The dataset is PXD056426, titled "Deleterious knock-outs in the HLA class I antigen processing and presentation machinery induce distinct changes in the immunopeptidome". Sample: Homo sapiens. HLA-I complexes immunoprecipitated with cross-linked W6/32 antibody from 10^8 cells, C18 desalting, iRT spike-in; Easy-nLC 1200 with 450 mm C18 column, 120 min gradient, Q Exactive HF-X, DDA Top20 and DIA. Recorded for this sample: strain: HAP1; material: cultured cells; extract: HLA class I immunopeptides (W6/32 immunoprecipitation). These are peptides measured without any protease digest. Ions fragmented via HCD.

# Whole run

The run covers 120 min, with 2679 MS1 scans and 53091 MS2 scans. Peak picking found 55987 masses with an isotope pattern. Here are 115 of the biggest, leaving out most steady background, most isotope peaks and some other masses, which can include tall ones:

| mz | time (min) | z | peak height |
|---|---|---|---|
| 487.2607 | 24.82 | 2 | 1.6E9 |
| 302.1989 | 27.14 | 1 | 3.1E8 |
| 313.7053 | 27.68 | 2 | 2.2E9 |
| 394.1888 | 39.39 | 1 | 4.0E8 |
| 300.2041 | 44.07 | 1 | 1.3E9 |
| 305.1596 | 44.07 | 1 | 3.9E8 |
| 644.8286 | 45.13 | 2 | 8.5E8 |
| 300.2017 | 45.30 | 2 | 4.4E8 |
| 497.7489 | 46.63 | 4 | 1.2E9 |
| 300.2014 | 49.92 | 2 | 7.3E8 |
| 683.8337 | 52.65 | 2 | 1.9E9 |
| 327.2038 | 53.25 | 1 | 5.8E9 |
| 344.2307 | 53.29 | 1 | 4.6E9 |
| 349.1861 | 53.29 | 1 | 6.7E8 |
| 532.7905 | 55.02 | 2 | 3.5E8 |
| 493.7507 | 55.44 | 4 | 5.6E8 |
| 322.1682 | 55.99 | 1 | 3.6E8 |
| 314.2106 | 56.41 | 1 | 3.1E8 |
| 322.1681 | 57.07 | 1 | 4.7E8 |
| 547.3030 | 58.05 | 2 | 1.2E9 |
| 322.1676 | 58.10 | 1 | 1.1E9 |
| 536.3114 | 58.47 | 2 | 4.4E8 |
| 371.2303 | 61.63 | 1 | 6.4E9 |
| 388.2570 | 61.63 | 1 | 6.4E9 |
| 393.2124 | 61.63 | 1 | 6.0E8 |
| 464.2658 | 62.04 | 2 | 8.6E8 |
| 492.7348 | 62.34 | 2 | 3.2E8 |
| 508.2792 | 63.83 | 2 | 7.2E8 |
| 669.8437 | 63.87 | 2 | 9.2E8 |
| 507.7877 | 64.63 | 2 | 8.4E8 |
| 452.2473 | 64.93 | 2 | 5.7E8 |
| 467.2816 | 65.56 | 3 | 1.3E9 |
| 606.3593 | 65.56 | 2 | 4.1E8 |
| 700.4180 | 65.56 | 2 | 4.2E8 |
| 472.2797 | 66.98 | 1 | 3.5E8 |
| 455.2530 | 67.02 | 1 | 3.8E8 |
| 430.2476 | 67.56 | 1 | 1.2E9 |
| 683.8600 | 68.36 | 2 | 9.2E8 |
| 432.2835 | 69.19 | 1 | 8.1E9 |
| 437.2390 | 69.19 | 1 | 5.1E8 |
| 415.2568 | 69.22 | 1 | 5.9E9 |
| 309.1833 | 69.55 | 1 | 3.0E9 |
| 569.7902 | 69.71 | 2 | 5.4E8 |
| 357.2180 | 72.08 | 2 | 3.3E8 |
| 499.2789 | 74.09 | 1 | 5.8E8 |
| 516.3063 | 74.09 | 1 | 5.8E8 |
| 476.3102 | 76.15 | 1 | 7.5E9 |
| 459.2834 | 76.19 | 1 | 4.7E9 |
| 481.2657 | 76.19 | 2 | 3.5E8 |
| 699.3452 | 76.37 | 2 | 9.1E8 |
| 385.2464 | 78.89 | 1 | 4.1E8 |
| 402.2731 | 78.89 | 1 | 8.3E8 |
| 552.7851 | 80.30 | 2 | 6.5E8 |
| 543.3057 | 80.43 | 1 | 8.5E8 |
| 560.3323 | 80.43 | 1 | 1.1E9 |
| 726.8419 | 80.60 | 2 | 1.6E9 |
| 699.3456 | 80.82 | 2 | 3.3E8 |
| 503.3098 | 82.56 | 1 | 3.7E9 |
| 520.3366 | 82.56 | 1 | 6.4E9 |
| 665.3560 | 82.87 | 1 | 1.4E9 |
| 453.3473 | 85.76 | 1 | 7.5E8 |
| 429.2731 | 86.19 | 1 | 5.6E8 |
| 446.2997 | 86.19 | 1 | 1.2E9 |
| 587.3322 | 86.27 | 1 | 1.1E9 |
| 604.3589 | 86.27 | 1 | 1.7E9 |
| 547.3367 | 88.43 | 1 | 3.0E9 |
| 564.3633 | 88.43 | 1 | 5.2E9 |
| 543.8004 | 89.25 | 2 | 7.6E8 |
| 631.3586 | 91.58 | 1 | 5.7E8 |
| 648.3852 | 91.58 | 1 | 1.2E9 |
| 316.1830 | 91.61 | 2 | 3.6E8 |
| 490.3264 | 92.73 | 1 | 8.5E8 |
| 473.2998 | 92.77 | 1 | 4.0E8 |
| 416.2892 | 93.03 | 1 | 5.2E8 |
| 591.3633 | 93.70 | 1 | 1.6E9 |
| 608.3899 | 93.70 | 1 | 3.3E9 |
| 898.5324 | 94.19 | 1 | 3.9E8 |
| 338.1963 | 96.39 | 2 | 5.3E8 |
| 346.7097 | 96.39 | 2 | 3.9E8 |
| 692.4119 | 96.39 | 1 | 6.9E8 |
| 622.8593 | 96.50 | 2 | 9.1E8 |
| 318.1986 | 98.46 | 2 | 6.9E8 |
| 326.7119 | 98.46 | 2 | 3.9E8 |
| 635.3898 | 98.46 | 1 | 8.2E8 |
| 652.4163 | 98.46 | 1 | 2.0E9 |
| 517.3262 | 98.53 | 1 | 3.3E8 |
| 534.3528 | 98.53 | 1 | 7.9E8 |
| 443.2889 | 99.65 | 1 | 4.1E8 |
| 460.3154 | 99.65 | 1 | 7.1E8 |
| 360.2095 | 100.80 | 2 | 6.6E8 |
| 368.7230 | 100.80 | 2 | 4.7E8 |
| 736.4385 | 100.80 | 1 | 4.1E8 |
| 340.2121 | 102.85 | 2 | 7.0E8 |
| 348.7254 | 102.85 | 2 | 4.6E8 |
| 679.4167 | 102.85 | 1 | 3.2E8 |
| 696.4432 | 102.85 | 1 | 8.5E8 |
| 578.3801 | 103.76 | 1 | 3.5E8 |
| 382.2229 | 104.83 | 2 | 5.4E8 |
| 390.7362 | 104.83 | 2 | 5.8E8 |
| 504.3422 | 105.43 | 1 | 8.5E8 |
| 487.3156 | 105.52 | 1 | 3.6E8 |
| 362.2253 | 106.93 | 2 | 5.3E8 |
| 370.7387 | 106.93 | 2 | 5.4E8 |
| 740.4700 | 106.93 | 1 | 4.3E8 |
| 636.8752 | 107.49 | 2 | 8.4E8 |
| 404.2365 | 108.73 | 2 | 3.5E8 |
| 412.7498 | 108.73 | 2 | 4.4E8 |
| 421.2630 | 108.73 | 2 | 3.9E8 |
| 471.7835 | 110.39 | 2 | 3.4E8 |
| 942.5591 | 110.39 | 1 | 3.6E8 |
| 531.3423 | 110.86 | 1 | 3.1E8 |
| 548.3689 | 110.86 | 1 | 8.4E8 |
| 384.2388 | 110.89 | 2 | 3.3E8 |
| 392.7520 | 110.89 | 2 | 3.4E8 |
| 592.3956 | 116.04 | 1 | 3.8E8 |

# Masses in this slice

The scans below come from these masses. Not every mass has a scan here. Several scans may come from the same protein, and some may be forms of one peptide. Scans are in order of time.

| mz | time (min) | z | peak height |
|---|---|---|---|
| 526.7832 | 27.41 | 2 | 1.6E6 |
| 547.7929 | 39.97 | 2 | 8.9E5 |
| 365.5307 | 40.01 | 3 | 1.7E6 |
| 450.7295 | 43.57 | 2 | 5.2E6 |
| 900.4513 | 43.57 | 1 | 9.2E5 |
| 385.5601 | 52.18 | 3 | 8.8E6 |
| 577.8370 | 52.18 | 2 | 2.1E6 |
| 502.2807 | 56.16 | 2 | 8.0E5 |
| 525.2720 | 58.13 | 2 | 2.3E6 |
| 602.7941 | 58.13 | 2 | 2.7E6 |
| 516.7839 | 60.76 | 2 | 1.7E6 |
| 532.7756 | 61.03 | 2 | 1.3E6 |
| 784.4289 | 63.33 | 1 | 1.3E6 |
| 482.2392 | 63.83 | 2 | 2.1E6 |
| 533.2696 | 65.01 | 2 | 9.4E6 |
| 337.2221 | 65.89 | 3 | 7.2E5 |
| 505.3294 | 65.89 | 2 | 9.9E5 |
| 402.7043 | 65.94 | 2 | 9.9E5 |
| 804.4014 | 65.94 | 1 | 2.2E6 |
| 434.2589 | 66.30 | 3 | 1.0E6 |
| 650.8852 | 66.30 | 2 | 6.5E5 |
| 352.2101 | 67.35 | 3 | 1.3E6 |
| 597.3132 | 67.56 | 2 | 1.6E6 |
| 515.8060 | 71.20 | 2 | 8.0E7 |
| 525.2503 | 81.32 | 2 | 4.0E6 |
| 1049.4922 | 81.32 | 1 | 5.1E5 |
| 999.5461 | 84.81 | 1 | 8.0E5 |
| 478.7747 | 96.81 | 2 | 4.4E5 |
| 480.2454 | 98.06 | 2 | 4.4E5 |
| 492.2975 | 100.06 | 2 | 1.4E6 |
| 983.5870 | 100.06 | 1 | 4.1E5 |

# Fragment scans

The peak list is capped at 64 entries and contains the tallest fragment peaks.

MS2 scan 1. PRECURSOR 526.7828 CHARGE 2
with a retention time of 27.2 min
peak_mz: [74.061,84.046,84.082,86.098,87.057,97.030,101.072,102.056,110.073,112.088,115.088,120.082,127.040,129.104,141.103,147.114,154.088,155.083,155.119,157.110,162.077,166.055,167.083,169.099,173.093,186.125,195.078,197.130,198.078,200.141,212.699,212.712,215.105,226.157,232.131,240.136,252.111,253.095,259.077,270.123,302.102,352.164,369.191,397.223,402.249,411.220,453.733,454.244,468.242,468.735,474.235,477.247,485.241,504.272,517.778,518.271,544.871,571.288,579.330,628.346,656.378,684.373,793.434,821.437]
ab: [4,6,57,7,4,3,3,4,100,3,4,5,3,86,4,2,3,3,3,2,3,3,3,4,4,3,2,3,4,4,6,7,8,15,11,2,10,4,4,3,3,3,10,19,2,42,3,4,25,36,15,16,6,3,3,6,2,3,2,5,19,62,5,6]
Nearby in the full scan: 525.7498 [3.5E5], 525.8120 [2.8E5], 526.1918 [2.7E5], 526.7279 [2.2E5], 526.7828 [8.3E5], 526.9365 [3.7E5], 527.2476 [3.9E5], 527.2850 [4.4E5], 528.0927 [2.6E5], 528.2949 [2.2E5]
Leading candidate: RTSEPLHNV - very high, 99%
From: Mitotic checkpoint serine/threonine-protein kinase BUB1 (BUB1, O43683)
Assignments: 232.131 = y2 +NV; 369.191 = y3 +H; 579.330 = y5 +PL; 474.235 = b4; 571.288 = b5 +P; 684.373 = b6 +L; 821.437 = b7 +H; 411.220 = b7++; 468.242 = b8++ +N; 215.105 = y2-NH3; 352.164 = y3-NH3; 656.378 = a6; 793.434 = a7; 517.778 = precursor-H2O++; 518.271 = precursor-NH3++; 252.111 = HN internal; 477.247 = EPLH internal; 74.061 = T immonium; 84.046 = E-H2O immonium; 86.098 = L/I immonium; 87.057 = N immonium; 102.056 = E immonium; 110.073 = H immonium; 112.088 = R-NH3 immonium

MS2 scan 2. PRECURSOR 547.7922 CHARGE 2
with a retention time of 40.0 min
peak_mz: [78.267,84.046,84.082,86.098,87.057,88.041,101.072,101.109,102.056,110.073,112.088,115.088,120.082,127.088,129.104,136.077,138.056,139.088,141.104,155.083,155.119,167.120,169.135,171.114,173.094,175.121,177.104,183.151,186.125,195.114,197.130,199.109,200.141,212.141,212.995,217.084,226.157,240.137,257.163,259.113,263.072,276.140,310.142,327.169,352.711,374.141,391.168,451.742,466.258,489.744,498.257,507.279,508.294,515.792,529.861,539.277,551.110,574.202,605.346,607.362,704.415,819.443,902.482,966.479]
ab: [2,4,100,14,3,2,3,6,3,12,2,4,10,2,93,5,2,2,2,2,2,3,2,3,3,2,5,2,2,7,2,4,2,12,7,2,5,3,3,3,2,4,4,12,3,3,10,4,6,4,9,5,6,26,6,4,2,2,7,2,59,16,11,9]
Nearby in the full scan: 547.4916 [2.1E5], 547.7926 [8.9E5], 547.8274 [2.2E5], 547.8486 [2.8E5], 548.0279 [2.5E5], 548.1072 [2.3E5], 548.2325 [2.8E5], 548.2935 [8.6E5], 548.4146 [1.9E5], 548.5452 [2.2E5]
Leading candidate: KM(ox)DPVAYRV - very high, 99%
From: Glutamine--tRNA ligase (QARS1, P47897)
Assignments: 508.294 = y4; 607.362 = y5 +V; 704.415 = y6 +P; 352.711 = y6++; 819.443 = y7 +D; 966.479 = y8 +M(ox); 276.140 = b2 +KM(ox); 391.168 = b3 +D; 257.163 = y2-NH3; 902.482 = y8-CH4SO; 212.141 = b2-CH4SO; 259.113 = b2-NH3; 327.169 = b3-CH4SO; 374.141 = b3-NH3; 101.109 = a1; 515.792 = precursor-CH4SO++; 539.277 = precursor-NH3++; 84.082 = K-NH3 immonium; 88.041 = D immonium; 112.088 = R-NH3 immonium; 136.077 = Y immonium

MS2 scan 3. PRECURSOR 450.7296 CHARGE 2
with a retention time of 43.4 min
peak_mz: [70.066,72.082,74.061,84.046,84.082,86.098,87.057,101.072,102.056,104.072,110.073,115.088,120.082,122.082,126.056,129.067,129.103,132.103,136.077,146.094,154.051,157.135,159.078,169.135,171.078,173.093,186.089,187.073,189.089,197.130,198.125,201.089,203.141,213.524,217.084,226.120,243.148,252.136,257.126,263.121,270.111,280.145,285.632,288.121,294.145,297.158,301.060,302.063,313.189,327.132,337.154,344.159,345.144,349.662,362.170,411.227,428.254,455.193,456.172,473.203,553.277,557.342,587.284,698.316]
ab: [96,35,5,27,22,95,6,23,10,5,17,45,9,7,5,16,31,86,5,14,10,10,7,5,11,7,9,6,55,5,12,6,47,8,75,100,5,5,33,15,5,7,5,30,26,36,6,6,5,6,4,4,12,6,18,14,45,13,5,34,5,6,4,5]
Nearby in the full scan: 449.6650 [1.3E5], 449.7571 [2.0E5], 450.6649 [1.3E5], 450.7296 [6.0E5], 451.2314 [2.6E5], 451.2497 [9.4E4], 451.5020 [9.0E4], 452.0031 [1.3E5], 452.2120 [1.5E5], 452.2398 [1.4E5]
Leading candidate: SEAGQPQAL - high, 95%
From: Ribosomal RNA processing protein 1 homolog B (RRP1B, Q14684)
Assignments: 132.103 = y1 +L; 203.141 = y2 +A; 428.254 = y4 +PQ; 217.084 = b2 +SE; 288.121 = b3 +A; 345.144 = b4 +G; 473.203 = b5 +Q; 698.316 = b7 +PQ; 313.189 = y3-H2O; 411.227 = y4-NH3; 270.111 = b3-H2O; 327.132 = b4-H2O; 455.193 = b5-H2O; 456.172 = b5-NH3; 189.089 = a2; 129.067 = AG internal; 173.093 = EA-CO internal; 186.089 = GQ internal; 198.125 = QP-CO internal; 201.089 = EA internal; 226.120 = QP internal; 257.126 = AGQ internal; 297.158 = PQA internal; 70.066 = P immonium; 84.046 = E-H2O immonium; 86.098 = L/I immonium; 101.072 = Q immonium; 102.056 = E immonium

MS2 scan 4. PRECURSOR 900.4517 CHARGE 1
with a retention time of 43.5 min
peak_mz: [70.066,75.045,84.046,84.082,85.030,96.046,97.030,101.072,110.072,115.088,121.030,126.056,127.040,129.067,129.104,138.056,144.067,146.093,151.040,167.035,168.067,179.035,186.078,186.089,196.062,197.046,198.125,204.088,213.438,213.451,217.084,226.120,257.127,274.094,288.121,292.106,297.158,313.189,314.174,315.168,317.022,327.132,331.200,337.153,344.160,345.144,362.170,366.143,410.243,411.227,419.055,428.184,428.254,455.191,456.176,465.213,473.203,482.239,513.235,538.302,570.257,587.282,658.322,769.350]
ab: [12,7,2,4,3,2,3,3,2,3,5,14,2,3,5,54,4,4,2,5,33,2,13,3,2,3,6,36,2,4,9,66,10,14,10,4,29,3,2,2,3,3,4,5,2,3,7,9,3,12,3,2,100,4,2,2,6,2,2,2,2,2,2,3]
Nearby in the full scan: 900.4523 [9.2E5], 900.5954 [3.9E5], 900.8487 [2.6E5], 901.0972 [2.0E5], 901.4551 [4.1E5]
The same neutral mass as scan 3, at another charge and at about the same time. The peaks in common include that scan's b2, b3, b4, b5 and y4.
Leading candidate: SEAGQPQAL - very high, 98%
From: Ribosomal RNA processing protein 1 homolog B (RRP1B, Q14684)
Assignments: 331.200 = y3 +QAL; 428.254 = y4 +P; 217.084 = b2 +SE; 288.121 = b3 +A; 345.144 = b4 +G; 473.203 = b5 +Q; 570.257 = b6 +P; 769.350 = b8 +QA; 313.189 = y3-H2O; 410.243 = y4-H2O; 411.227 = y4-NH3; 327.132 = b4-H2O; 455.191 = b5-H2O; 456.176 = b5-NH3; 257.127 = AGQ internal; 297.158 = PQA internal; 70.066 = P immonium; 84.046 = E-H2O immonium; 101.072 = Q immonium

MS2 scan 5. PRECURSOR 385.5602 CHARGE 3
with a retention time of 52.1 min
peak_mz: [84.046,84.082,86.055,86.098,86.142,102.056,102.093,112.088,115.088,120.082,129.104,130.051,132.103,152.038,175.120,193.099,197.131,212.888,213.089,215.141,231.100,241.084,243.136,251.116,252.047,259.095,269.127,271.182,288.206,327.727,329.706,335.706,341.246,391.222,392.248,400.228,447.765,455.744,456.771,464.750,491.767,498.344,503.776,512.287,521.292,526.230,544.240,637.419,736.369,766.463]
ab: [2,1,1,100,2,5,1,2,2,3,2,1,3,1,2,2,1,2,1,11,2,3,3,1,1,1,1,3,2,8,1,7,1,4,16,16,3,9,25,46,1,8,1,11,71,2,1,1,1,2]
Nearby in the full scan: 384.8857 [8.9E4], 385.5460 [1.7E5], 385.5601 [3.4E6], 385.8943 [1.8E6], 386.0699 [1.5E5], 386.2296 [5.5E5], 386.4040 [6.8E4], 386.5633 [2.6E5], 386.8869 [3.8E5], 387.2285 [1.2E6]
Leading candidate: IEEERPIRL - very high, 99%
From: Inositol 1,4,5-trisphosphate-gated calcium channel ITPR3 (ITPR3, Q14573)
Assignments: 132.103 = y1 +L; 288.206 = y2 +R; 498.344 = y4 +PI; 327.727 = y5++ +R; 392.248 = y6++ +E; 456.771 = y7++ +E; 521.292 = y8++ +E; 243.136 = b2 +IE; 512.287 = b8++; 271.182 = y2-NH3; 637.419 = y5-NH3; 766.463 = y6-NH3; 447.765 = y7-H2O++; 736.369 = b6-H2O; 503.776 = b8-NH3++; 215.141 = a2; 231.100 = EE-CO internal; 241.084 = EE-H2O internal; 259.095 = EE internal; 544.240 = EEER internal; 84.046 = E-H2O immonium; 86.098 = L/I immonium; 102.056 = E immonium; 112.088 = R-NH3 immonium

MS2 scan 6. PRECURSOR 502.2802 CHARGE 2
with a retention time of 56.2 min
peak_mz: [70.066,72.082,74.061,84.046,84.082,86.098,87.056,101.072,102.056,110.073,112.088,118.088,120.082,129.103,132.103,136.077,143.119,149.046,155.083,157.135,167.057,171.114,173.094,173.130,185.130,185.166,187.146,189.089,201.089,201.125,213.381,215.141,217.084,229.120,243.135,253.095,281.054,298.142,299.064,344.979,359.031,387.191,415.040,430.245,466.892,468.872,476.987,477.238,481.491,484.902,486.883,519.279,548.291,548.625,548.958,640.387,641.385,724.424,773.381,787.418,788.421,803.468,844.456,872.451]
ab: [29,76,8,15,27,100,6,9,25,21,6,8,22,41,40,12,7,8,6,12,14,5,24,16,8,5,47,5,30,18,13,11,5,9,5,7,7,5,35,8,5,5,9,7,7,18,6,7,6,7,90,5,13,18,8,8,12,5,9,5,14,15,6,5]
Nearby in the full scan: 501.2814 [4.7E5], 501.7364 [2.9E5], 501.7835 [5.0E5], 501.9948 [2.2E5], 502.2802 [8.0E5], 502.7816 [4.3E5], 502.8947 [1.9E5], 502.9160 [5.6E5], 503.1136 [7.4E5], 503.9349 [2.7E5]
Leading candidate: AEELRSSVL - very low, 30%
From: Neuronal pentraxin-1 (NPTX1, Q15818), if the peptide is right
Assignments: 132.103 = y1 +L; 803.468 = y7; 201.089 = b2 +AE; 773.381 = b7; 387.191 = b7++; 872.451 = b8 +V; 173.094 = a2; 844.456 = a8; 430.245 = RSSV internal; 72.082 = V immonium; 84.046 = E-H2O immonium; 86.098 = L/I immonium; 102.056 = E immonium; 112.088 = R-NH3 immonium

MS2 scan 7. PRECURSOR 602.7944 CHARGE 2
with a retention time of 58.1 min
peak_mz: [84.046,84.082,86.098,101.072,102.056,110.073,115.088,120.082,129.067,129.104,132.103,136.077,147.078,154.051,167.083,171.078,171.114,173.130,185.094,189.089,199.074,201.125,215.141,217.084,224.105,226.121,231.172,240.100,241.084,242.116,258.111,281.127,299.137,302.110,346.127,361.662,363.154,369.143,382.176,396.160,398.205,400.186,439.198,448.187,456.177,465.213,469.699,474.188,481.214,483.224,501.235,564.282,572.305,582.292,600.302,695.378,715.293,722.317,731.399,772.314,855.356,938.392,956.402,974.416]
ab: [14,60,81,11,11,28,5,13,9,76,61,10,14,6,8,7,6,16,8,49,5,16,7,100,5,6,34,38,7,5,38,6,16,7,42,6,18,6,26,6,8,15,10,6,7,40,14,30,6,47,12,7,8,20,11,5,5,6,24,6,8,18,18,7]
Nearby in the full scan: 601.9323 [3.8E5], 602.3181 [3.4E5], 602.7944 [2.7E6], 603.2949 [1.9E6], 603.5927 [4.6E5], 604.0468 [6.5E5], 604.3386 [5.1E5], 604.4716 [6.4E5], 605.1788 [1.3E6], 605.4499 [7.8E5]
Leading candidate: SEEQPSGGTTVL - very high, 99%
From: Angiomotin (AMOT, Q4VCS5)
Assignments: 132.103 = y1 +L; 231.172 = y2 +V; 731.399 = y8; 217.084 = b2 +SE; 346.127 = b3 +E; 474.188 = b4 +Q; 715.293 = b7 +PSG; 772.314 = b8 +G; 974.416 = b10 +TT; 199.074 = b2-H2O; 456.177 = b4-H2O; 855.356 = b9-H2O; 956.402 = b10-H2O; 189.089 = a2; 224.105 = PSG-H2O internal; 242.116 = PSG internal; 299.137 = PSGG internal; 400.186 = PSGGT internal; 501.235 = PSGGTT internal; 84.046 = E-H2O immonium; 86.098 = L/I immonium; 101.072 = Q immonium; 102.056 = E immonium

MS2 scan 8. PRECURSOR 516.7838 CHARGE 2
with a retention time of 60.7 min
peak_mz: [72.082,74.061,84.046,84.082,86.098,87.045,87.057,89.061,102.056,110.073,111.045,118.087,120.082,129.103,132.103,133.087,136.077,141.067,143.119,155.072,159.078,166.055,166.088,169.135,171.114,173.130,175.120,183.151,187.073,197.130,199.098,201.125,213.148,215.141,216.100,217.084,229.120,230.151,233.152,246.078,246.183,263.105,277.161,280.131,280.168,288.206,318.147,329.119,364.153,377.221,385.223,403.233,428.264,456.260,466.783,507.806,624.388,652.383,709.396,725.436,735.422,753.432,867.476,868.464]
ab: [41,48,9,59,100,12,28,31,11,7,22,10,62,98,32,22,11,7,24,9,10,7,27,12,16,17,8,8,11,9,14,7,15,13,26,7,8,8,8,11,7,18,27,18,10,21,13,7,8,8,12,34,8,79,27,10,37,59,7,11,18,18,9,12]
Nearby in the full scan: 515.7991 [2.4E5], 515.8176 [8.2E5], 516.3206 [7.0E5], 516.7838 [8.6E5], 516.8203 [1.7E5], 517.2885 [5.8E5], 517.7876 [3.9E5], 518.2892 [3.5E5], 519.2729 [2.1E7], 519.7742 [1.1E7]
Leading candidate: REVAPVTNF - very high, 99%
From: G patch domain-containing protein 2-like (GPATCH2L, Q9NWQ4)
Assignments: 166.088 = y1 +F; 280.131 = y2 +N; 385.223 = b3 +REV; 456.260 = b4 +A; 277.161 = b5++ +P; 652.383 = b6 +V; 753.432 = b7 +T; 377.221 = b7++; 867.476 = b8 +N; 263.105 = y2-NH3; 364.153 = y3-NH3; 735.422 = b7-H2O; 428.264 = a4; 624.388 = a6; 725.436 = a7; 72.082 = V immonium; 74.061 = T immonium; 84.046 = E-H2O immonium; 87.057 = N immonium; 102.056 = E immonium; 120.082 = F immonium

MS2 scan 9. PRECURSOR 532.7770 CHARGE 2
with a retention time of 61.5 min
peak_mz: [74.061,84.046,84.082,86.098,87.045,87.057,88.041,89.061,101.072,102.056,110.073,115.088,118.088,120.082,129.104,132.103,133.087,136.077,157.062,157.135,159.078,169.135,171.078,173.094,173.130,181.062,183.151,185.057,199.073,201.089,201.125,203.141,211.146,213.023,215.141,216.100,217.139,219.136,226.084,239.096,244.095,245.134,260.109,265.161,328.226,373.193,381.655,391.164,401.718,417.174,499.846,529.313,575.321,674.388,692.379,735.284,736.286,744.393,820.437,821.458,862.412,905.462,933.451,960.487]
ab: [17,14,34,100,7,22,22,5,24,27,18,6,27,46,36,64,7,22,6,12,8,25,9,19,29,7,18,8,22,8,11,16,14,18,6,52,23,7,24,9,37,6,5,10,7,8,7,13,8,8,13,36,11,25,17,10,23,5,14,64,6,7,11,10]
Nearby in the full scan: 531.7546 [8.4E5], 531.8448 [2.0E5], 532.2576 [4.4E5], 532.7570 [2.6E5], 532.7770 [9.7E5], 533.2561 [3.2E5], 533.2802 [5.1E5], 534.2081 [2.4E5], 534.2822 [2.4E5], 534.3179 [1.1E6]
Leading candidate: NEFVRDTAL - very high, 99%
From: Stalled ribosome sensor GCN1 (GCN1, Q92616)
Assignments: 132.103 = y1 +L; 203.141 = y2 +A; 575.321 = y5 +RDT; 674.388 = y6 +V; 821.458 = y7 +F; 244.095 = b2 +NE; 391.164 = b3 +F; 862.412 = b7; 933.451 = b8 +A; 226.084 = b2-H2O; 87.057 = a1; 216.100 = a2; 905.462 = a8; 173.094 = TA internal; 373.193 = RDT internal; 74.061 = T immonium; 84.046 = E-H2O immonium; 86.098 = L/I immonium; 88.041 = D immonium; 102.056 = E immonium; 120.082 = F immonium

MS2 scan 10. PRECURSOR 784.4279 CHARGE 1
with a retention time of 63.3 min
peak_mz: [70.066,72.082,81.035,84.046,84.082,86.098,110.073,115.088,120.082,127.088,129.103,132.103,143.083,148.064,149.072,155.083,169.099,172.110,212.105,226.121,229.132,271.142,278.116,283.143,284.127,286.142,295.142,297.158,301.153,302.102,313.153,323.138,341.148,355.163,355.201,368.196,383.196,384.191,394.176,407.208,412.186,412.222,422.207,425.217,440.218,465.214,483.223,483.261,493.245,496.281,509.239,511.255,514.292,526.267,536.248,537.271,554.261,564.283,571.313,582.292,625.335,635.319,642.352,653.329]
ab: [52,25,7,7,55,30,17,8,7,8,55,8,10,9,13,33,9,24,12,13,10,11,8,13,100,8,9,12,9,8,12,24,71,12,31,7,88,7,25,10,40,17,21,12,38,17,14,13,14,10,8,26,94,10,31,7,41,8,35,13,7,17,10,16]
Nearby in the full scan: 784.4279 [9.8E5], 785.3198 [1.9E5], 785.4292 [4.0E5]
Leading candidate: AAAGPGEVL - very high, 99%
From: Zinc finger protein 574 (ZNF574, Q6ZN55)
Assignments: 132.103 = y1 +L; 514.292 = y5; 571.313 = y6 +G; 642.352 = y7 +A; 143.083 = b2 +AA; 271.142 = b4 +AG; 368.196 = b5 +P; 425.217 = b6 +G; 554.261 = b7 +E; 653.329 = b8 +V; 496.281 = y5-H2O; 407.208 = b6-H2O; 536.248 = b7-H2O; 635.319 = b8-H2O; 115.088 = a2; 526.267 = a7; 625.335 = a8; 212.105 = GPG internal; 226.121 = AGP internal; 283.143 = AGPG internal; 284.127 = PGE internal; 286.142 = GEV internal; 297.158 = AAGP internal; 341.148 = GPGE internal; 383.196 = PGEV internal; 70.066 = P immonium; 72.082 = V immonium; 84.046 = E-H2O immonium; 86.098 = L/I immonium

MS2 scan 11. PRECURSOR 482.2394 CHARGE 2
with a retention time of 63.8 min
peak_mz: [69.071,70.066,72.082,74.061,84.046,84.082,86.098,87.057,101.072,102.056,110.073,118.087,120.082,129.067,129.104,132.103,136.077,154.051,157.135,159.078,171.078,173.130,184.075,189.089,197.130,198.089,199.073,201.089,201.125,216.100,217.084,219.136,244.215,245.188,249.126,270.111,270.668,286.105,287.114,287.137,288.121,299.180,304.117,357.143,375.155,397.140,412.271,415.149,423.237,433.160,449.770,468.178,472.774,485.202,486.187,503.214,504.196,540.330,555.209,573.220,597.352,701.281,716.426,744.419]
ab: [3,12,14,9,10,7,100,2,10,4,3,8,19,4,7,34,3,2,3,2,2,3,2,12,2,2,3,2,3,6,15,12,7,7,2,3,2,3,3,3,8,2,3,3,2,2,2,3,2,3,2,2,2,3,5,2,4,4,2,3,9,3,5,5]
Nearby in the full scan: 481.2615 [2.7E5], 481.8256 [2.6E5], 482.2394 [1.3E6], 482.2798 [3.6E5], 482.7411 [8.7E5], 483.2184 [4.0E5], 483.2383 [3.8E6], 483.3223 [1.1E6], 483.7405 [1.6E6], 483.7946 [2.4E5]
Leading candidate: SESEASQIL - very high, 99%
From: Ribosomal protein S6 kinase alpha-4 (RPS6KA4, O75676)
Assignments: 132.103 = y1 +L; 245.188 = y2 +I; 217.084 = b2 +SE; 304.117 = b3 +S; 433.160 = b4 +E; 504.196 = b5 +A; 199.073 = b2-H2O; 286.105 = b3-H2O; 415.149 = b4-H2O; 486.187 = b5-H2O; 573.220 = b6-H2O; 701.281 = b7-H2O; 189.089 = a2; 159.078 = AS internal; 198.089 = SQ-H2O internal; 201.089 = EA internal; 216.100 = SQ internal; 270.111 = SEA-H2O internal; 287.137 = ASQ internal; 288.121 = SEA internal; 375.155 = SEAS internal; 84.046 = E-H2O immonium; 86.098 = L/I immonium; 101.072 = Q immonium; 102.056 = E immonium

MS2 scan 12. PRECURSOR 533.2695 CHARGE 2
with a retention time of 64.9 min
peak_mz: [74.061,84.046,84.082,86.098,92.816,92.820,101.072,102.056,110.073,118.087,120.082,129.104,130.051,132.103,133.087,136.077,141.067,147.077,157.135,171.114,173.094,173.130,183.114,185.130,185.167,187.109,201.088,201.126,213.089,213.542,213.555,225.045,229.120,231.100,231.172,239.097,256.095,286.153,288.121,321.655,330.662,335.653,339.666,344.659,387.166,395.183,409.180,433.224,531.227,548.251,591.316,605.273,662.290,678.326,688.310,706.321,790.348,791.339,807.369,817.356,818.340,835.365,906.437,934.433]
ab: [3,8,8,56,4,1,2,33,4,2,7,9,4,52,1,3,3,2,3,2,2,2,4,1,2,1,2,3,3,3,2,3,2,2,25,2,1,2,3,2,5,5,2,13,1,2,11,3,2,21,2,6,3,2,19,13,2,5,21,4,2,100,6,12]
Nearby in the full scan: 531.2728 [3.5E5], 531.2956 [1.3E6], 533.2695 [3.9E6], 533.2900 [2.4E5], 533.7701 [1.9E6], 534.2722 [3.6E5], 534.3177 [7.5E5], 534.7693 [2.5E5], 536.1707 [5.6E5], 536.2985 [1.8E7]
Leading candidate: REFDGTEVL - very high, 99%
From: Intraflagellar transport protein 81 homolog (IFT81, Q8WYA0)
Assignments: 132.103 = y1 +L; 231.172 = y2 +V; 286.153 = b2 +RE; 433.224 = b3 +F; 548.251 = b4 +D; 605.273 = b5 +G; 706.321 = b6 +T; 835.365 = b7 +E; 934.433 = b8 +V; 531.227 = b4-NH3; 688.310 = b6-H2O; 344.659 = b6-H2O++; 817.356 = b7-H2O; 818.340 = b7-NH3; 409.180 = b7-H2O++; 678.326 = a6; 807.369 = a7; 906.437 = a8; 201.126 = EV-CO internal; 213.089 = TE-H2O internal; 229.120 = EV internal; 231.100 = TE internal; 288.121 = GTE internal; 74.061 = T immonium; 84.046 = E-H2O immonium; 86.098 = L/I immonium; 102.056 = E immonium; 120.082 = F immonium

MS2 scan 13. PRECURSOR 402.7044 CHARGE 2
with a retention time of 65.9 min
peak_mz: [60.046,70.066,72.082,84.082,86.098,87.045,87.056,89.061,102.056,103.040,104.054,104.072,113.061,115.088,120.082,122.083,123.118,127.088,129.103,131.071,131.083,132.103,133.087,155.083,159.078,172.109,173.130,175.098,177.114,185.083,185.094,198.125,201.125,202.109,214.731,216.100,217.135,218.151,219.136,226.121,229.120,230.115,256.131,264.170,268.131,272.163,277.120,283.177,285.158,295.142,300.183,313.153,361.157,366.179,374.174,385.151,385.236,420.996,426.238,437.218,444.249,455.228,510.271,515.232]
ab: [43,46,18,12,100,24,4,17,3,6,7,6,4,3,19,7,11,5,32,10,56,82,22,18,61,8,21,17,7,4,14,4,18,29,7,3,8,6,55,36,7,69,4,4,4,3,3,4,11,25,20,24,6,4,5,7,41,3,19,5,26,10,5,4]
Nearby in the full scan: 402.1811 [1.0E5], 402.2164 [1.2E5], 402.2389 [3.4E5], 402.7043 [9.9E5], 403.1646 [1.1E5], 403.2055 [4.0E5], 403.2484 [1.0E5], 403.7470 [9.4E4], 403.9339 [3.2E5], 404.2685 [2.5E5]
Leading candidate: SAAMPGASL - very high, 98%
From: Beta-1,4-galactosyltransferase 1 (B4GALT1, P15291)
Assignments: 132.103 = y1 +L; 219.136 = y2 +S; 444.249 = y5 +PGA; 159.078 = b2 +SA; 230.115 = b3 +A; 361.157 = b4 +M; 515.232 = b6 +PG; 201.125 = y2-H2O; 272.163 = y3-H2O; 426.238 = y5-H2O; 60.046 = a1; 131.083 = a2; 127.088 = PG-CO internal; 155.083 = PG internal; 216.100 = GAS internal; 226.121 = PGA internal; 313.153 = PGAS internal; 70.066 = P immonium; 86.098 = L/I immonium; 104.054 = M immonium

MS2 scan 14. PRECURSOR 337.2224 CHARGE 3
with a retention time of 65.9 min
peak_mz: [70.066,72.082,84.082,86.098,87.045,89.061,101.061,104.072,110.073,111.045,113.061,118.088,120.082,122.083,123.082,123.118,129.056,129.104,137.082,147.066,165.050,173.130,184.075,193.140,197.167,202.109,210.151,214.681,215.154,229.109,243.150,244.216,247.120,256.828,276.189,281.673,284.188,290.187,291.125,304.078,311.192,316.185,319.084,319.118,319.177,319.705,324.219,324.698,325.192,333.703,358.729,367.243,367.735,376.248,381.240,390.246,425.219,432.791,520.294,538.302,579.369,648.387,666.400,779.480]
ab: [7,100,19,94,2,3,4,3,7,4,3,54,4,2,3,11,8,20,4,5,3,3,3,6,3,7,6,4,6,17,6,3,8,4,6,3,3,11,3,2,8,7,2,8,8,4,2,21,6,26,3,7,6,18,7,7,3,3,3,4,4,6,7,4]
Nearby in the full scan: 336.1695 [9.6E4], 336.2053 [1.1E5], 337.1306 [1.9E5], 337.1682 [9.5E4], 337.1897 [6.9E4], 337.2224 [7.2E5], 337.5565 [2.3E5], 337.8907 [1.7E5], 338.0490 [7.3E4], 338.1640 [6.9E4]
Leading candidate: KLLSHSLLV - high, 95%
From: Hemoglobin subunit alpha (HBA, P01966, Bos taurus) (or a close relative), a common contaminant
Assignments: 118.088 = y1 +V; 256.828 = y7+++; 579.369 = b5; 290.187 = b5++; 666.400 = b6 +S; 333.703 = b6++; 779.480 = b7 +L; 390.246 = b7++; 281.673 = b5-NH3++; 648.387 = b6-H2O; 324.698 = b6-H2O++; 325.192 = b6-NH3++; 381.240 = b7-H2O++; 425.219 = LSHS internal; 72.082 = V immonium; 84.082 = K-NH3 immonium; 86.098 = L/I immonium; 110.073 = H immonium

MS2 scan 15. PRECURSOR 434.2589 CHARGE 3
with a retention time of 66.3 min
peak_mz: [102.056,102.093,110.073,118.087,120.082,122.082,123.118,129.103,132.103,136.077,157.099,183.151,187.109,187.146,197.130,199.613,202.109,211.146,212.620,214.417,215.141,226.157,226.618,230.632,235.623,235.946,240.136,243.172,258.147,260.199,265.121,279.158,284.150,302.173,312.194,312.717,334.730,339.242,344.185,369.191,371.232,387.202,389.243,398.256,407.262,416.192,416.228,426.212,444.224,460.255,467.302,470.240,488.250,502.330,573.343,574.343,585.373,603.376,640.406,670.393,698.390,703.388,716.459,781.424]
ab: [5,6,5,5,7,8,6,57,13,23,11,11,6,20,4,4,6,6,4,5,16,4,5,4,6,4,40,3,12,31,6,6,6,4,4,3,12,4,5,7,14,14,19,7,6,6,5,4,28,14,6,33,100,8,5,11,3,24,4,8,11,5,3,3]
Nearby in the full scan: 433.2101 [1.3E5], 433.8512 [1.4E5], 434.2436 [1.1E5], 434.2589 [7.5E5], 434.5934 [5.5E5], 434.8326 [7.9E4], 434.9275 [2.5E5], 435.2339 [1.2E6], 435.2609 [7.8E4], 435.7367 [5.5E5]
Leading candidate: RETTPLTIEKL - very high, 99%
From: G1/S-specific cyclin-D3 (CCND3, P30281)
Assignments: 132.103 = y1 +L; 260.199 = y2 +K; 389.243 = y3 +E; 502.330 = y4 +I; 603.376 = y5 +T; 716.459 = y6 +L; 407.262 = y7++ +P; 387.202 = b3 +RET; 488.250 = b4 +T; 698.390 = b6 +PL; 243.172 = y2-NH3; 371.232 = y3-H2O; 398.256 = y7-H2O++; 369.191 = b3-H2O; 470.240 = b4-H2O; 235.623 = b4-H2O++; 284.150 = b5-H2O++; 781.424 = b7-H2O; 460.255 = a4; 670.393 = a6; 183.151 = PL-CO internal; 187.146 = LT-CO internal; 197.130 = LT-H2O internal; 211.146 = PL internal; 215.141 = LT internal; 240.136 = EK-H2O internal; 258.147 = EK internal; 312.194 = TPL internal; 344.185 = TIE internal; 102.056 = E immonium

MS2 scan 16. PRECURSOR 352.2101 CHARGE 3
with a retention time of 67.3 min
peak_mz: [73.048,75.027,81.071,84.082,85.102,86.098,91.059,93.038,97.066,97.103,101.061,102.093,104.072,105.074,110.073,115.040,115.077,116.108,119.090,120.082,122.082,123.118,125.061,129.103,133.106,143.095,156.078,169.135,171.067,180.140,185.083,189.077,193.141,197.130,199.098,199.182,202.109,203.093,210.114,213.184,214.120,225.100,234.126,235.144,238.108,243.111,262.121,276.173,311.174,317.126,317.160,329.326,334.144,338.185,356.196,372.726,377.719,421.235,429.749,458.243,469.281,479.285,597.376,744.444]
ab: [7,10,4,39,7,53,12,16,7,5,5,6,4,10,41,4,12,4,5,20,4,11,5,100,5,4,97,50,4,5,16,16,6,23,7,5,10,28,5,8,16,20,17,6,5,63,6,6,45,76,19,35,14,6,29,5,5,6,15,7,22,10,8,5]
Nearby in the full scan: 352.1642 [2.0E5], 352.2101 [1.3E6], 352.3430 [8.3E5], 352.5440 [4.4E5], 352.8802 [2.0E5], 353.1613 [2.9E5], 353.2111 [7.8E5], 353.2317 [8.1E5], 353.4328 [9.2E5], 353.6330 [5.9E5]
Leading candidate: PVNFKLLSH - very high, 99%
From: Hemoglobin subunit alpha (HBA, P01966, Bos taurus) (or a close relative), a common contaminant
Assignments: 156.078 = y1 +H; 243.111 = y2 +S; 356.196 = y3 +L; 469.281 = y4 +L; 235.144 = y4++; 597.376 = y5 +K; 744.444 = y6 +F; 372.726 = y6++; 429.749 = y7++ +N; 479.285 = y8++ +V; 197.130 = b2 +PV; 311.174 = b3 +N; 458.243 = b4 +F; 225.100 = y2-H2O; 338.185 = y3-H2O; 421.235 = y7-NH3++; 169.135 = a2; 214.120 = VN internal; 234.126 = NF-CO internal; 262.121 = NF internal; 276.173 = FK internal; 84.082 = K-NH3 immonium; 86.098 = L/I immonium; 110.073 = H immonium; 120.082 = F immonium

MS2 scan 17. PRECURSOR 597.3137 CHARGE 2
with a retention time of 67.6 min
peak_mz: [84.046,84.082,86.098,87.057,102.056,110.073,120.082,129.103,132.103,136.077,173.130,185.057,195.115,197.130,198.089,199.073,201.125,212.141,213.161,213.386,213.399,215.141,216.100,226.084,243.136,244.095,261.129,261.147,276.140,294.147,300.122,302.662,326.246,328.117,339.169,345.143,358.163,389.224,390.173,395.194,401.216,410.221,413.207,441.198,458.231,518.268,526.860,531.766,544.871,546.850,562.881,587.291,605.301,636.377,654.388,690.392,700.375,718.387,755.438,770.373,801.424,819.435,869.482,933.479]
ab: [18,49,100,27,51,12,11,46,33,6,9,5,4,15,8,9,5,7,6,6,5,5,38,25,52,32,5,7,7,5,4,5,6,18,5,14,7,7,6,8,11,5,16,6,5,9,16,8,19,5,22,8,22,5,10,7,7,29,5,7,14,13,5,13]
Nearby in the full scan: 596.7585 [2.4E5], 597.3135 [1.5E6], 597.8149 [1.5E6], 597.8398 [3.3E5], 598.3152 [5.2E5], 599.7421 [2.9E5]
Leading candidate: KM(ox)LESITNEL - very high, 99%
From: Enhancer of mRNA-decapping protein 3 (EDC3, Q96F86)
Assignments: 132.103 = y1 +L; 261.147 = y2 +E; 276.140 = b2 +KM(ox); 389.224 = b3 +L; 518.268 = b4 +E; 605.301 = b5 +S; 718.387 = b6 +I; 819.435 = b7 +T; 410.221 = b7++; 933.479 = b8 +N; 531.766 = b9++ +E; 243.136 = y2-H2O; 358.163 = y3-NH3; 458.231 = y4-H2O; 212.141 = b2-CH4SO; 587.291 = b5-H2O; 294.147 = b5-H2O++; 654.388 = b6-CH4SO; 700.375 = b6-H2O; 755.438 = b7-CH4SO; 801.424 = b7-H2O; 401.216 = b7-H2O++; 869.482 = b8-CH4SO; 690.392 = a6; 345.143 = TNE internal; 390.173 = M(ox)LE internal; 84.046 = E-H2O immonium; 84.082 = K-NH3 immonium; 86.098 = L/I immonium; 87.057 = N immonium; 102.056 = E immonium

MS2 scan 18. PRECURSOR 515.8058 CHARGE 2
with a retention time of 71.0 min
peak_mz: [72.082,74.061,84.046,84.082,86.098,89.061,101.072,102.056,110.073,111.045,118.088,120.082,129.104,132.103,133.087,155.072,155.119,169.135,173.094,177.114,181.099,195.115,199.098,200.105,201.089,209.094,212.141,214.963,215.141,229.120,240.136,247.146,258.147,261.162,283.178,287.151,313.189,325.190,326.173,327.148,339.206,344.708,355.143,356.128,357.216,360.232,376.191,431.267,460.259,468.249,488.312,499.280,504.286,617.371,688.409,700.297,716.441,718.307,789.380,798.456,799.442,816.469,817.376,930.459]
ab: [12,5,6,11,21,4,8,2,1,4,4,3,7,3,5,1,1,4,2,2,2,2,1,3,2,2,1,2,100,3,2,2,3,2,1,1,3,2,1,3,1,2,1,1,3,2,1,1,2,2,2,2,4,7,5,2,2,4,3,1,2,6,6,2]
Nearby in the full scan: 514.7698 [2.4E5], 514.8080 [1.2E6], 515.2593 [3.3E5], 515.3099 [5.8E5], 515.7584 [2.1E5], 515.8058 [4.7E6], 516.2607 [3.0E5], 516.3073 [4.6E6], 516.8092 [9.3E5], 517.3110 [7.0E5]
Leading candidate: TLRTSKEPV - moderate, 65%; alternatively EKRLKEDI - very low, 10%
Another sequence also explains some of the peaks.
From: AP-2 complex subunit alpha-1 (AP2A1, O95782), if the peptide is right
Assignments for the leading candidate: 118.088 = y1 +V; 215.141 = b2 +TL; 816.469 = b7; 326.173 = y3-H2O; 798.456 = b7-H2O; 799.442 = b7-NH3; 74.061 = a1; 240.136 = KE-H2O internal; 258.147 = KE internal; 72.082 = V immonium; 84.046 = E-H2O immonium; 84.082 = K-NH3 immonium; 86.098 = L/I immonium; 102.056 = E immonium

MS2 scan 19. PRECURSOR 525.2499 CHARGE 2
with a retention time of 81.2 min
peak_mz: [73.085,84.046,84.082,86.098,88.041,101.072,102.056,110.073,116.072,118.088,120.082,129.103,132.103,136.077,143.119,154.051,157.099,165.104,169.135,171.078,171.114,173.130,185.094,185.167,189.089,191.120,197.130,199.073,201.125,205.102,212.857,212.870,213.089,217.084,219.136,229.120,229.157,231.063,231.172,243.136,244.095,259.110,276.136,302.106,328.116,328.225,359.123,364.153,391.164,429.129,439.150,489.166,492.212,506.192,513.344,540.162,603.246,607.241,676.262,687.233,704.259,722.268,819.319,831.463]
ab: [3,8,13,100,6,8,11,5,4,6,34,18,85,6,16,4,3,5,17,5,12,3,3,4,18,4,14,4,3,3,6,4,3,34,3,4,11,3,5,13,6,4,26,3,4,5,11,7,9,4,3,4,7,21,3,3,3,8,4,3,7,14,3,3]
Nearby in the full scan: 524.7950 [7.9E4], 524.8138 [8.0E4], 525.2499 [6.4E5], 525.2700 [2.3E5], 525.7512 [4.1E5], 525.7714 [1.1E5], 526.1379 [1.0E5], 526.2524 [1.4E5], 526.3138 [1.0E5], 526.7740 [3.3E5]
Leading candidate: SEFQDDPVL - very high, 99%
From: Proline and serine-rich protein 3 (PROSER3, Q2NL68)
Assignments: 132.103 = y1 +L; 231.172 = y2 +V; 328.225 = y3 +P; 217.084 = b2 +SE; 364.153 = b3 +F; 492.212 = b4 +Q; 607.241 = b5 +D; 722.268 = b6 +D; 819.319 = b7 +P; 199.073 = b2-H2O; 704.259 = b6-H2O; 189.089 = a2; 169.135 = PV-CO internal; 185.094 = DP-CO internal; 197.130 = PV internal; 213.089 = DP internal; 231.063 = DD internal; 244.095 = QD internal; 276.136 = FQ internal; 328.116 = DDP internal; 359.123 = QDD internal; 391.164 = FQD internal; 506.192 = FQDD internal; 84.046 = E-H2O immonium; 86.098 = L/I immonium; 88.041 = D immonium; 101.072 = Q immonium; 102.056 = E immonium; 120.082 = F immonium

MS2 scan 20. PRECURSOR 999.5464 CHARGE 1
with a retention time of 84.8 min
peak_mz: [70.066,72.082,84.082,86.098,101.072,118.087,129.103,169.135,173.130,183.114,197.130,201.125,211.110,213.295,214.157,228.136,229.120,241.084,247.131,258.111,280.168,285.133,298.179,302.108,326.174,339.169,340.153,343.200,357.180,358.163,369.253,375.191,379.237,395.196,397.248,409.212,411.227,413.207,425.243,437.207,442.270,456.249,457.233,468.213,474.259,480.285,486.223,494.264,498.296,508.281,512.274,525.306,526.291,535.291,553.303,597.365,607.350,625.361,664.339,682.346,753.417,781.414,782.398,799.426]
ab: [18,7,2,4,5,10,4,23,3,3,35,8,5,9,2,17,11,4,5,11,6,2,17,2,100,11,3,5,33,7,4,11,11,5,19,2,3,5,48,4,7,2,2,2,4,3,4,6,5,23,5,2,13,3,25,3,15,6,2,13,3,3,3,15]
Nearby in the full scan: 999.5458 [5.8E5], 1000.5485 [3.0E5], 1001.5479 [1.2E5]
Leading candidate: SLPVEVQEV - very high, 99%
From: Regulation of nuclear pre-mRNA domain-containing protein 1A (RPRD1A, Q96P16)
Assignments: 118.087 = y1 +V; 247.131 = y2 +E; 375.191 = y3 +Q; 474.259 = y4 +V; 799.426 = y7 +PVE; 201.125 = b2 +SL; 298.179 = b3 +P; 397.248 = b4 +V; 526.291 = b5 +E; 625.361 = b6 +V; 753.417 = b7 +Q; 229.120 = y2-H2O; 357.180 = y3-H2O; 456.249 = y4-H2O; 457.233 = y4-NH3; 781.414 = y7-H2O; 782.398 = y7-NH3; 379.237 = b4-H2O; 508.281 = b5-H2O; 607.350 = b6-H2O; 173.130 = a2; 369.253 = a4; 498.296 = a5; 597.365 = a6; 326.174 = PVE internal; 425.243 = PVEV internal; 486.223 = EVQE internal; 553.303 = PVEVQ internal; 682.346 = PVEVQE internal; 70.066 = P immonium; 72.082 = V immonium; 86.098 = L/I immonium; 101.072 = Q immonium

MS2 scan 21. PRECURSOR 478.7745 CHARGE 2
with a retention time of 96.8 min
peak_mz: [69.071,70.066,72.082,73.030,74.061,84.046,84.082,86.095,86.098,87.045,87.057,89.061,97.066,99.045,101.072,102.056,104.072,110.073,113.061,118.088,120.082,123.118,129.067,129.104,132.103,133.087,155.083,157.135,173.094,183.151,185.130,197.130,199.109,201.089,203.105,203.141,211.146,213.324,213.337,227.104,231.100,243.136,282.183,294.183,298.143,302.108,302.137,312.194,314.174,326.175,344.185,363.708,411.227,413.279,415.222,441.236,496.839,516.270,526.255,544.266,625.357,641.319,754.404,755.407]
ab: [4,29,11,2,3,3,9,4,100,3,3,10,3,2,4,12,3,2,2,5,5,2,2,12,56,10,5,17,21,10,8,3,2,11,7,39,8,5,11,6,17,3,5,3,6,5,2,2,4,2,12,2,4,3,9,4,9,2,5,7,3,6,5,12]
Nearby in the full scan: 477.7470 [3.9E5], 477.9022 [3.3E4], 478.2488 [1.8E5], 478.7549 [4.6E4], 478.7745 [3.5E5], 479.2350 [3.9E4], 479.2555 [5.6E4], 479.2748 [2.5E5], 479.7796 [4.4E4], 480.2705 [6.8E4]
Leading candidate: TELAEPIAI - very high, 99%
From: Bifunctional glutamate/proline--tRNA ligase (EPRS1, P07814)
Assignments: 132.103 = y1 +I; 203.141 = y2 +A; 413.279 = y4 +PI; 231.100 = b2 +TE; 344.185 = b3 +L; 415.222 = b4 +A; 544.266 = b5 +E; 641.319 = b6 +P; 754.404 = b7 +I; 185.130 = y2-H2O; 326.175 = b3-H2O; 526.255 = b5-H2O; 74.061 = a1; 203.105 = a2; 516.270 = a5; 173.094 = AE-CO internal; 183.151 = PI-CO internal; 199.109 = EP-CO internal; 201.089 = AE internal; 211.146 = PI internal; 227.104 = EP internal; 243.136 = EL internal; 282.183 = PIA internal; 298.143 = AEP internal; 314.174 = ELA internal; 411.227 = LAEP internal; 70.066 = P immonium; 84.046 = E-H2O immonium; 86.098 = L/I immonium; 102.056 = E immonium

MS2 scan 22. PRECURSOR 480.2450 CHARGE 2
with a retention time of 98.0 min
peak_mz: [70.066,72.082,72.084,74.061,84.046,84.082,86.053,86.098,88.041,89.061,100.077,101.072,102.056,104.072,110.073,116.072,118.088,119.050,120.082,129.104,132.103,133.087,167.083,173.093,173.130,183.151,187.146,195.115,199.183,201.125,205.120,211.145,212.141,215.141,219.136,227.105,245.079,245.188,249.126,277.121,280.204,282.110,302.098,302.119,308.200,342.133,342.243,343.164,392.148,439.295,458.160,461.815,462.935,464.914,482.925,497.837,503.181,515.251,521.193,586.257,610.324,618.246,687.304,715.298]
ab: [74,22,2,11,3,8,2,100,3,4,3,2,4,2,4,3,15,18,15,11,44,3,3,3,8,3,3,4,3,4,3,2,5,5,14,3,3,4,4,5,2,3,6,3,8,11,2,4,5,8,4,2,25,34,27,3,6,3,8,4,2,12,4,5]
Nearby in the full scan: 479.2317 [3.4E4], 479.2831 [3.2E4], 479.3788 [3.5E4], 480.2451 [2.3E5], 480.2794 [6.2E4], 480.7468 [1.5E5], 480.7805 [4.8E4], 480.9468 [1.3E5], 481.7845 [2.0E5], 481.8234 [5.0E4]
Leading candidate: FEDEPPLL - high, 95%
From: Protein YIPF5 (YIPF5, Q969M3)
Assignments: 132.103 = y1 +L; 245.188 = y2 +L; 342.243 = y3 +P; 439.295 = y4 +P; 277.121 = b2 +FE; 392.148 = b3 +D; 521.193 = b4 +E; 618.246 = b5 +P; 715.298 = b6 +P; 503.181 = b4-H2O; 249.126 = a2; 687.304 = a6; 183.151 = PL-CO internal; 195.115 = PP internal; 211.145 = PL internal; 227.105 = EP internal; 245.079 = ED internal; 308.200 = PPL internal; 342.133 = DEP internal; 70.066 = P immonium; 84.046 = E-H2O immonium; 86.098 = L/I immonium; 88.041 = D immonium; 102.056 = E immonium; 120.082 = F immonium

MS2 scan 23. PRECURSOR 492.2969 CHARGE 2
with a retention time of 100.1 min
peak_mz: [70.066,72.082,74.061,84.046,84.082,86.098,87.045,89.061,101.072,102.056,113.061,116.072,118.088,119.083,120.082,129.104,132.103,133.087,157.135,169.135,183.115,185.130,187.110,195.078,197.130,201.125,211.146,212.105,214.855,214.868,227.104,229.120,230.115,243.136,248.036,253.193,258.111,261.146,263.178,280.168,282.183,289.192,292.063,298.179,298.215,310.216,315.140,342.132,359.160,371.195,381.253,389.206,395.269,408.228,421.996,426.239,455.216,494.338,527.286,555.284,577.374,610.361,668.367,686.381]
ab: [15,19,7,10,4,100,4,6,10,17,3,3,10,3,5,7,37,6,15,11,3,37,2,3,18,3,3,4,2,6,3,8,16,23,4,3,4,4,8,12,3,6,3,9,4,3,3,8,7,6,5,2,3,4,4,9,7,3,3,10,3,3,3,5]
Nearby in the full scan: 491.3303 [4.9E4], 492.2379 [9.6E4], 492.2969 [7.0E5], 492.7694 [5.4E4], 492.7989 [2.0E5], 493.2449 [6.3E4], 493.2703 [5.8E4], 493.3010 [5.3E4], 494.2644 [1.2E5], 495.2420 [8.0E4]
Leading candidate: IAIPVTQEL - very high, 99%
From: Inositol 1,4,5-trisphosphate-gated calcium channel ITPR3 (ITPR3, Q14573)
Assignments: 132.103 = y1 +L; 261.146 = y2 +E; 389.206 = y3 +Q; 686.381 = y6 +PVT; 185.130 = b2 +IA; 298.215 = b3 +I; 395.269 = b4 +P; 494.338 = b5 +V; 243.136 = y2-H2O; 371.195 = y3-H2O; 668.367 = y6-H2O; 577.374 = b6-H2O; 157.135 = a2; 169.135 = PV-CO internal; 183.115 = VT-H2O internal; 197.130 = PV internal; 201.125 = VT internal; 211.146 = IP internal; 212.105 = TQ-H2O internal; 230.115 = TQ internal; 258.111 = QE internal; 280.168 = PVT-H2O internal; 282.183 = AIP internal; 298.179 = PVT internal; 310.216 = IPV internal; 359.160 = TQE internal; 381.253 = AIPV internal; 426.239 = PVTQ internal; 555.284 = PVTQE internal; 70.066 = P immonium; 72.082 = V immonium; 74.061 = T immonium; 84.046 = E-H2O immonium; 86.098 = L/I immonium; 101.072 = Q immonium; 102.056 = E immonium

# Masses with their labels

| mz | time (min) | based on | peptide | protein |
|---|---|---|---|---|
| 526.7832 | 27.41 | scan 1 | RTSEPLHNV | BUB1 |
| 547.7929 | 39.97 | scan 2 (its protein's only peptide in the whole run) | KM(ox)DPVAYRV | QARS1 (rests on one peptide) |
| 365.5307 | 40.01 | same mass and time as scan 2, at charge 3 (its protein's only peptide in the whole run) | KM(ox)DPVAYRV | QARS1 (rests on one peptide) |
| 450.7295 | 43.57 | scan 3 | SEAGQPQAL | RRP1B |
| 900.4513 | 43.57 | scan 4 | SEAGQPQAL | RRP1B |
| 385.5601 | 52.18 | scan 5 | IEEERPIRL | ITPR3 |
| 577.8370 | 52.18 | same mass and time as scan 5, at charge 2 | IEEERPIRL | ITPR3 |
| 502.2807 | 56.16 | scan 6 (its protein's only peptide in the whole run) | AEELRSSVL (only a guess) | NPTX1, if the peptide is right (rests on one peptide) |
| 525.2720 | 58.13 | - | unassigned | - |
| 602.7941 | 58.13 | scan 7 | SEEQPSGGTTVL | AMOT |
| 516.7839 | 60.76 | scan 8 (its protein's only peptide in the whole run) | REVAPVTNF | GPATCH2L (rests on one peptide) |
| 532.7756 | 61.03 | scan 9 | NEFVRDTAL | GCN1 |
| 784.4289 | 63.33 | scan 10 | AAAGPGEVL | ZNF574 |
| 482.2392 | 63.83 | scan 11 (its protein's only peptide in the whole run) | SESEASQIL | RPS6KA4 (rests on one peptide) |
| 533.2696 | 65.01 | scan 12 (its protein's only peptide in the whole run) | REFDGTEVL | IFT81 (rests on one peptide) |
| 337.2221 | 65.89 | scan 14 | KLLSHSLLV | HBA of Bos taurus (or a close relative), a contaminant |
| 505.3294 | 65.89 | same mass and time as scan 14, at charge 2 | KLLSHSLLV | HBA of Bos taurus (or a close relative), a contaminant |
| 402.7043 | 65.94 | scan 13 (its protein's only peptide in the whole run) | SAAMPGASL | B4GALT1 (rests on one peptide) |
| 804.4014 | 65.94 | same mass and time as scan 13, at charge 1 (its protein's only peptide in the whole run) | SAAMPGASL | B4GALT1 (rests on one peptide) |
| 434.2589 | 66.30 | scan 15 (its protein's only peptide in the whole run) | RETTPLTIEKL | CCND3 (rests on one peptide) |
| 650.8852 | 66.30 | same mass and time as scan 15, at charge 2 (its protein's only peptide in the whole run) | RETTPLTIEKL | CCND3 (rests on one peptide) |
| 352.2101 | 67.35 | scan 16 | PVNFKLLSH | HBA of Bos taurus (or a close relative), a contaminant |
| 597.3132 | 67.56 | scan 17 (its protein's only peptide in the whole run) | KM(ox)LESITNEL | EDC3 (rests on one peptide) |
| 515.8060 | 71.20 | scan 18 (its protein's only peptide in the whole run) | TLRTSKEPV (uncertain) | AP2A1, if the peptide is right (rests on one peptide) |
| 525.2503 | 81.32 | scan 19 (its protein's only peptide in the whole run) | SEFQDDPVL | PROSER3 (rests on one peptide) |
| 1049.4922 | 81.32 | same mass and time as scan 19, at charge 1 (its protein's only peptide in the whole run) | SEFQDDPVL | PROSER3 (rests on one peptide) |
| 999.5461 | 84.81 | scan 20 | SLPVEVQEV | RPRD1A |
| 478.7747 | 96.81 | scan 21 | TELAEPIAI | EPRS1 |
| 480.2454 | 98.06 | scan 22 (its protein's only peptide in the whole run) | FEDEPPLL | YIPF5 (rests on one peptide) |
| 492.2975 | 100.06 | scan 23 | IAIPVTQEL | ITPR3 |
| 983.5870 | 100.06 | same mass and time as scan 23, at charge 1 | IAIPVTQEL | ITPR3 |

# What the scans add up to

- Scans 5 and 23: 2 peptides of Inositol 1,4,5-trisphosphate-gated calcium channel ITPR3 (ITPR3, Q14573). These scans cover residues 407-415 and 643-651 of its 2671 residues.
- Scans 14 and 16: 2 peptides of Hemoglobin subunit alpha (HBA, P01966, Bos taurus), a common contaminant. These scans cover residues 96-108 of its 142 residues. 1 of the peptides could also come from a close relative.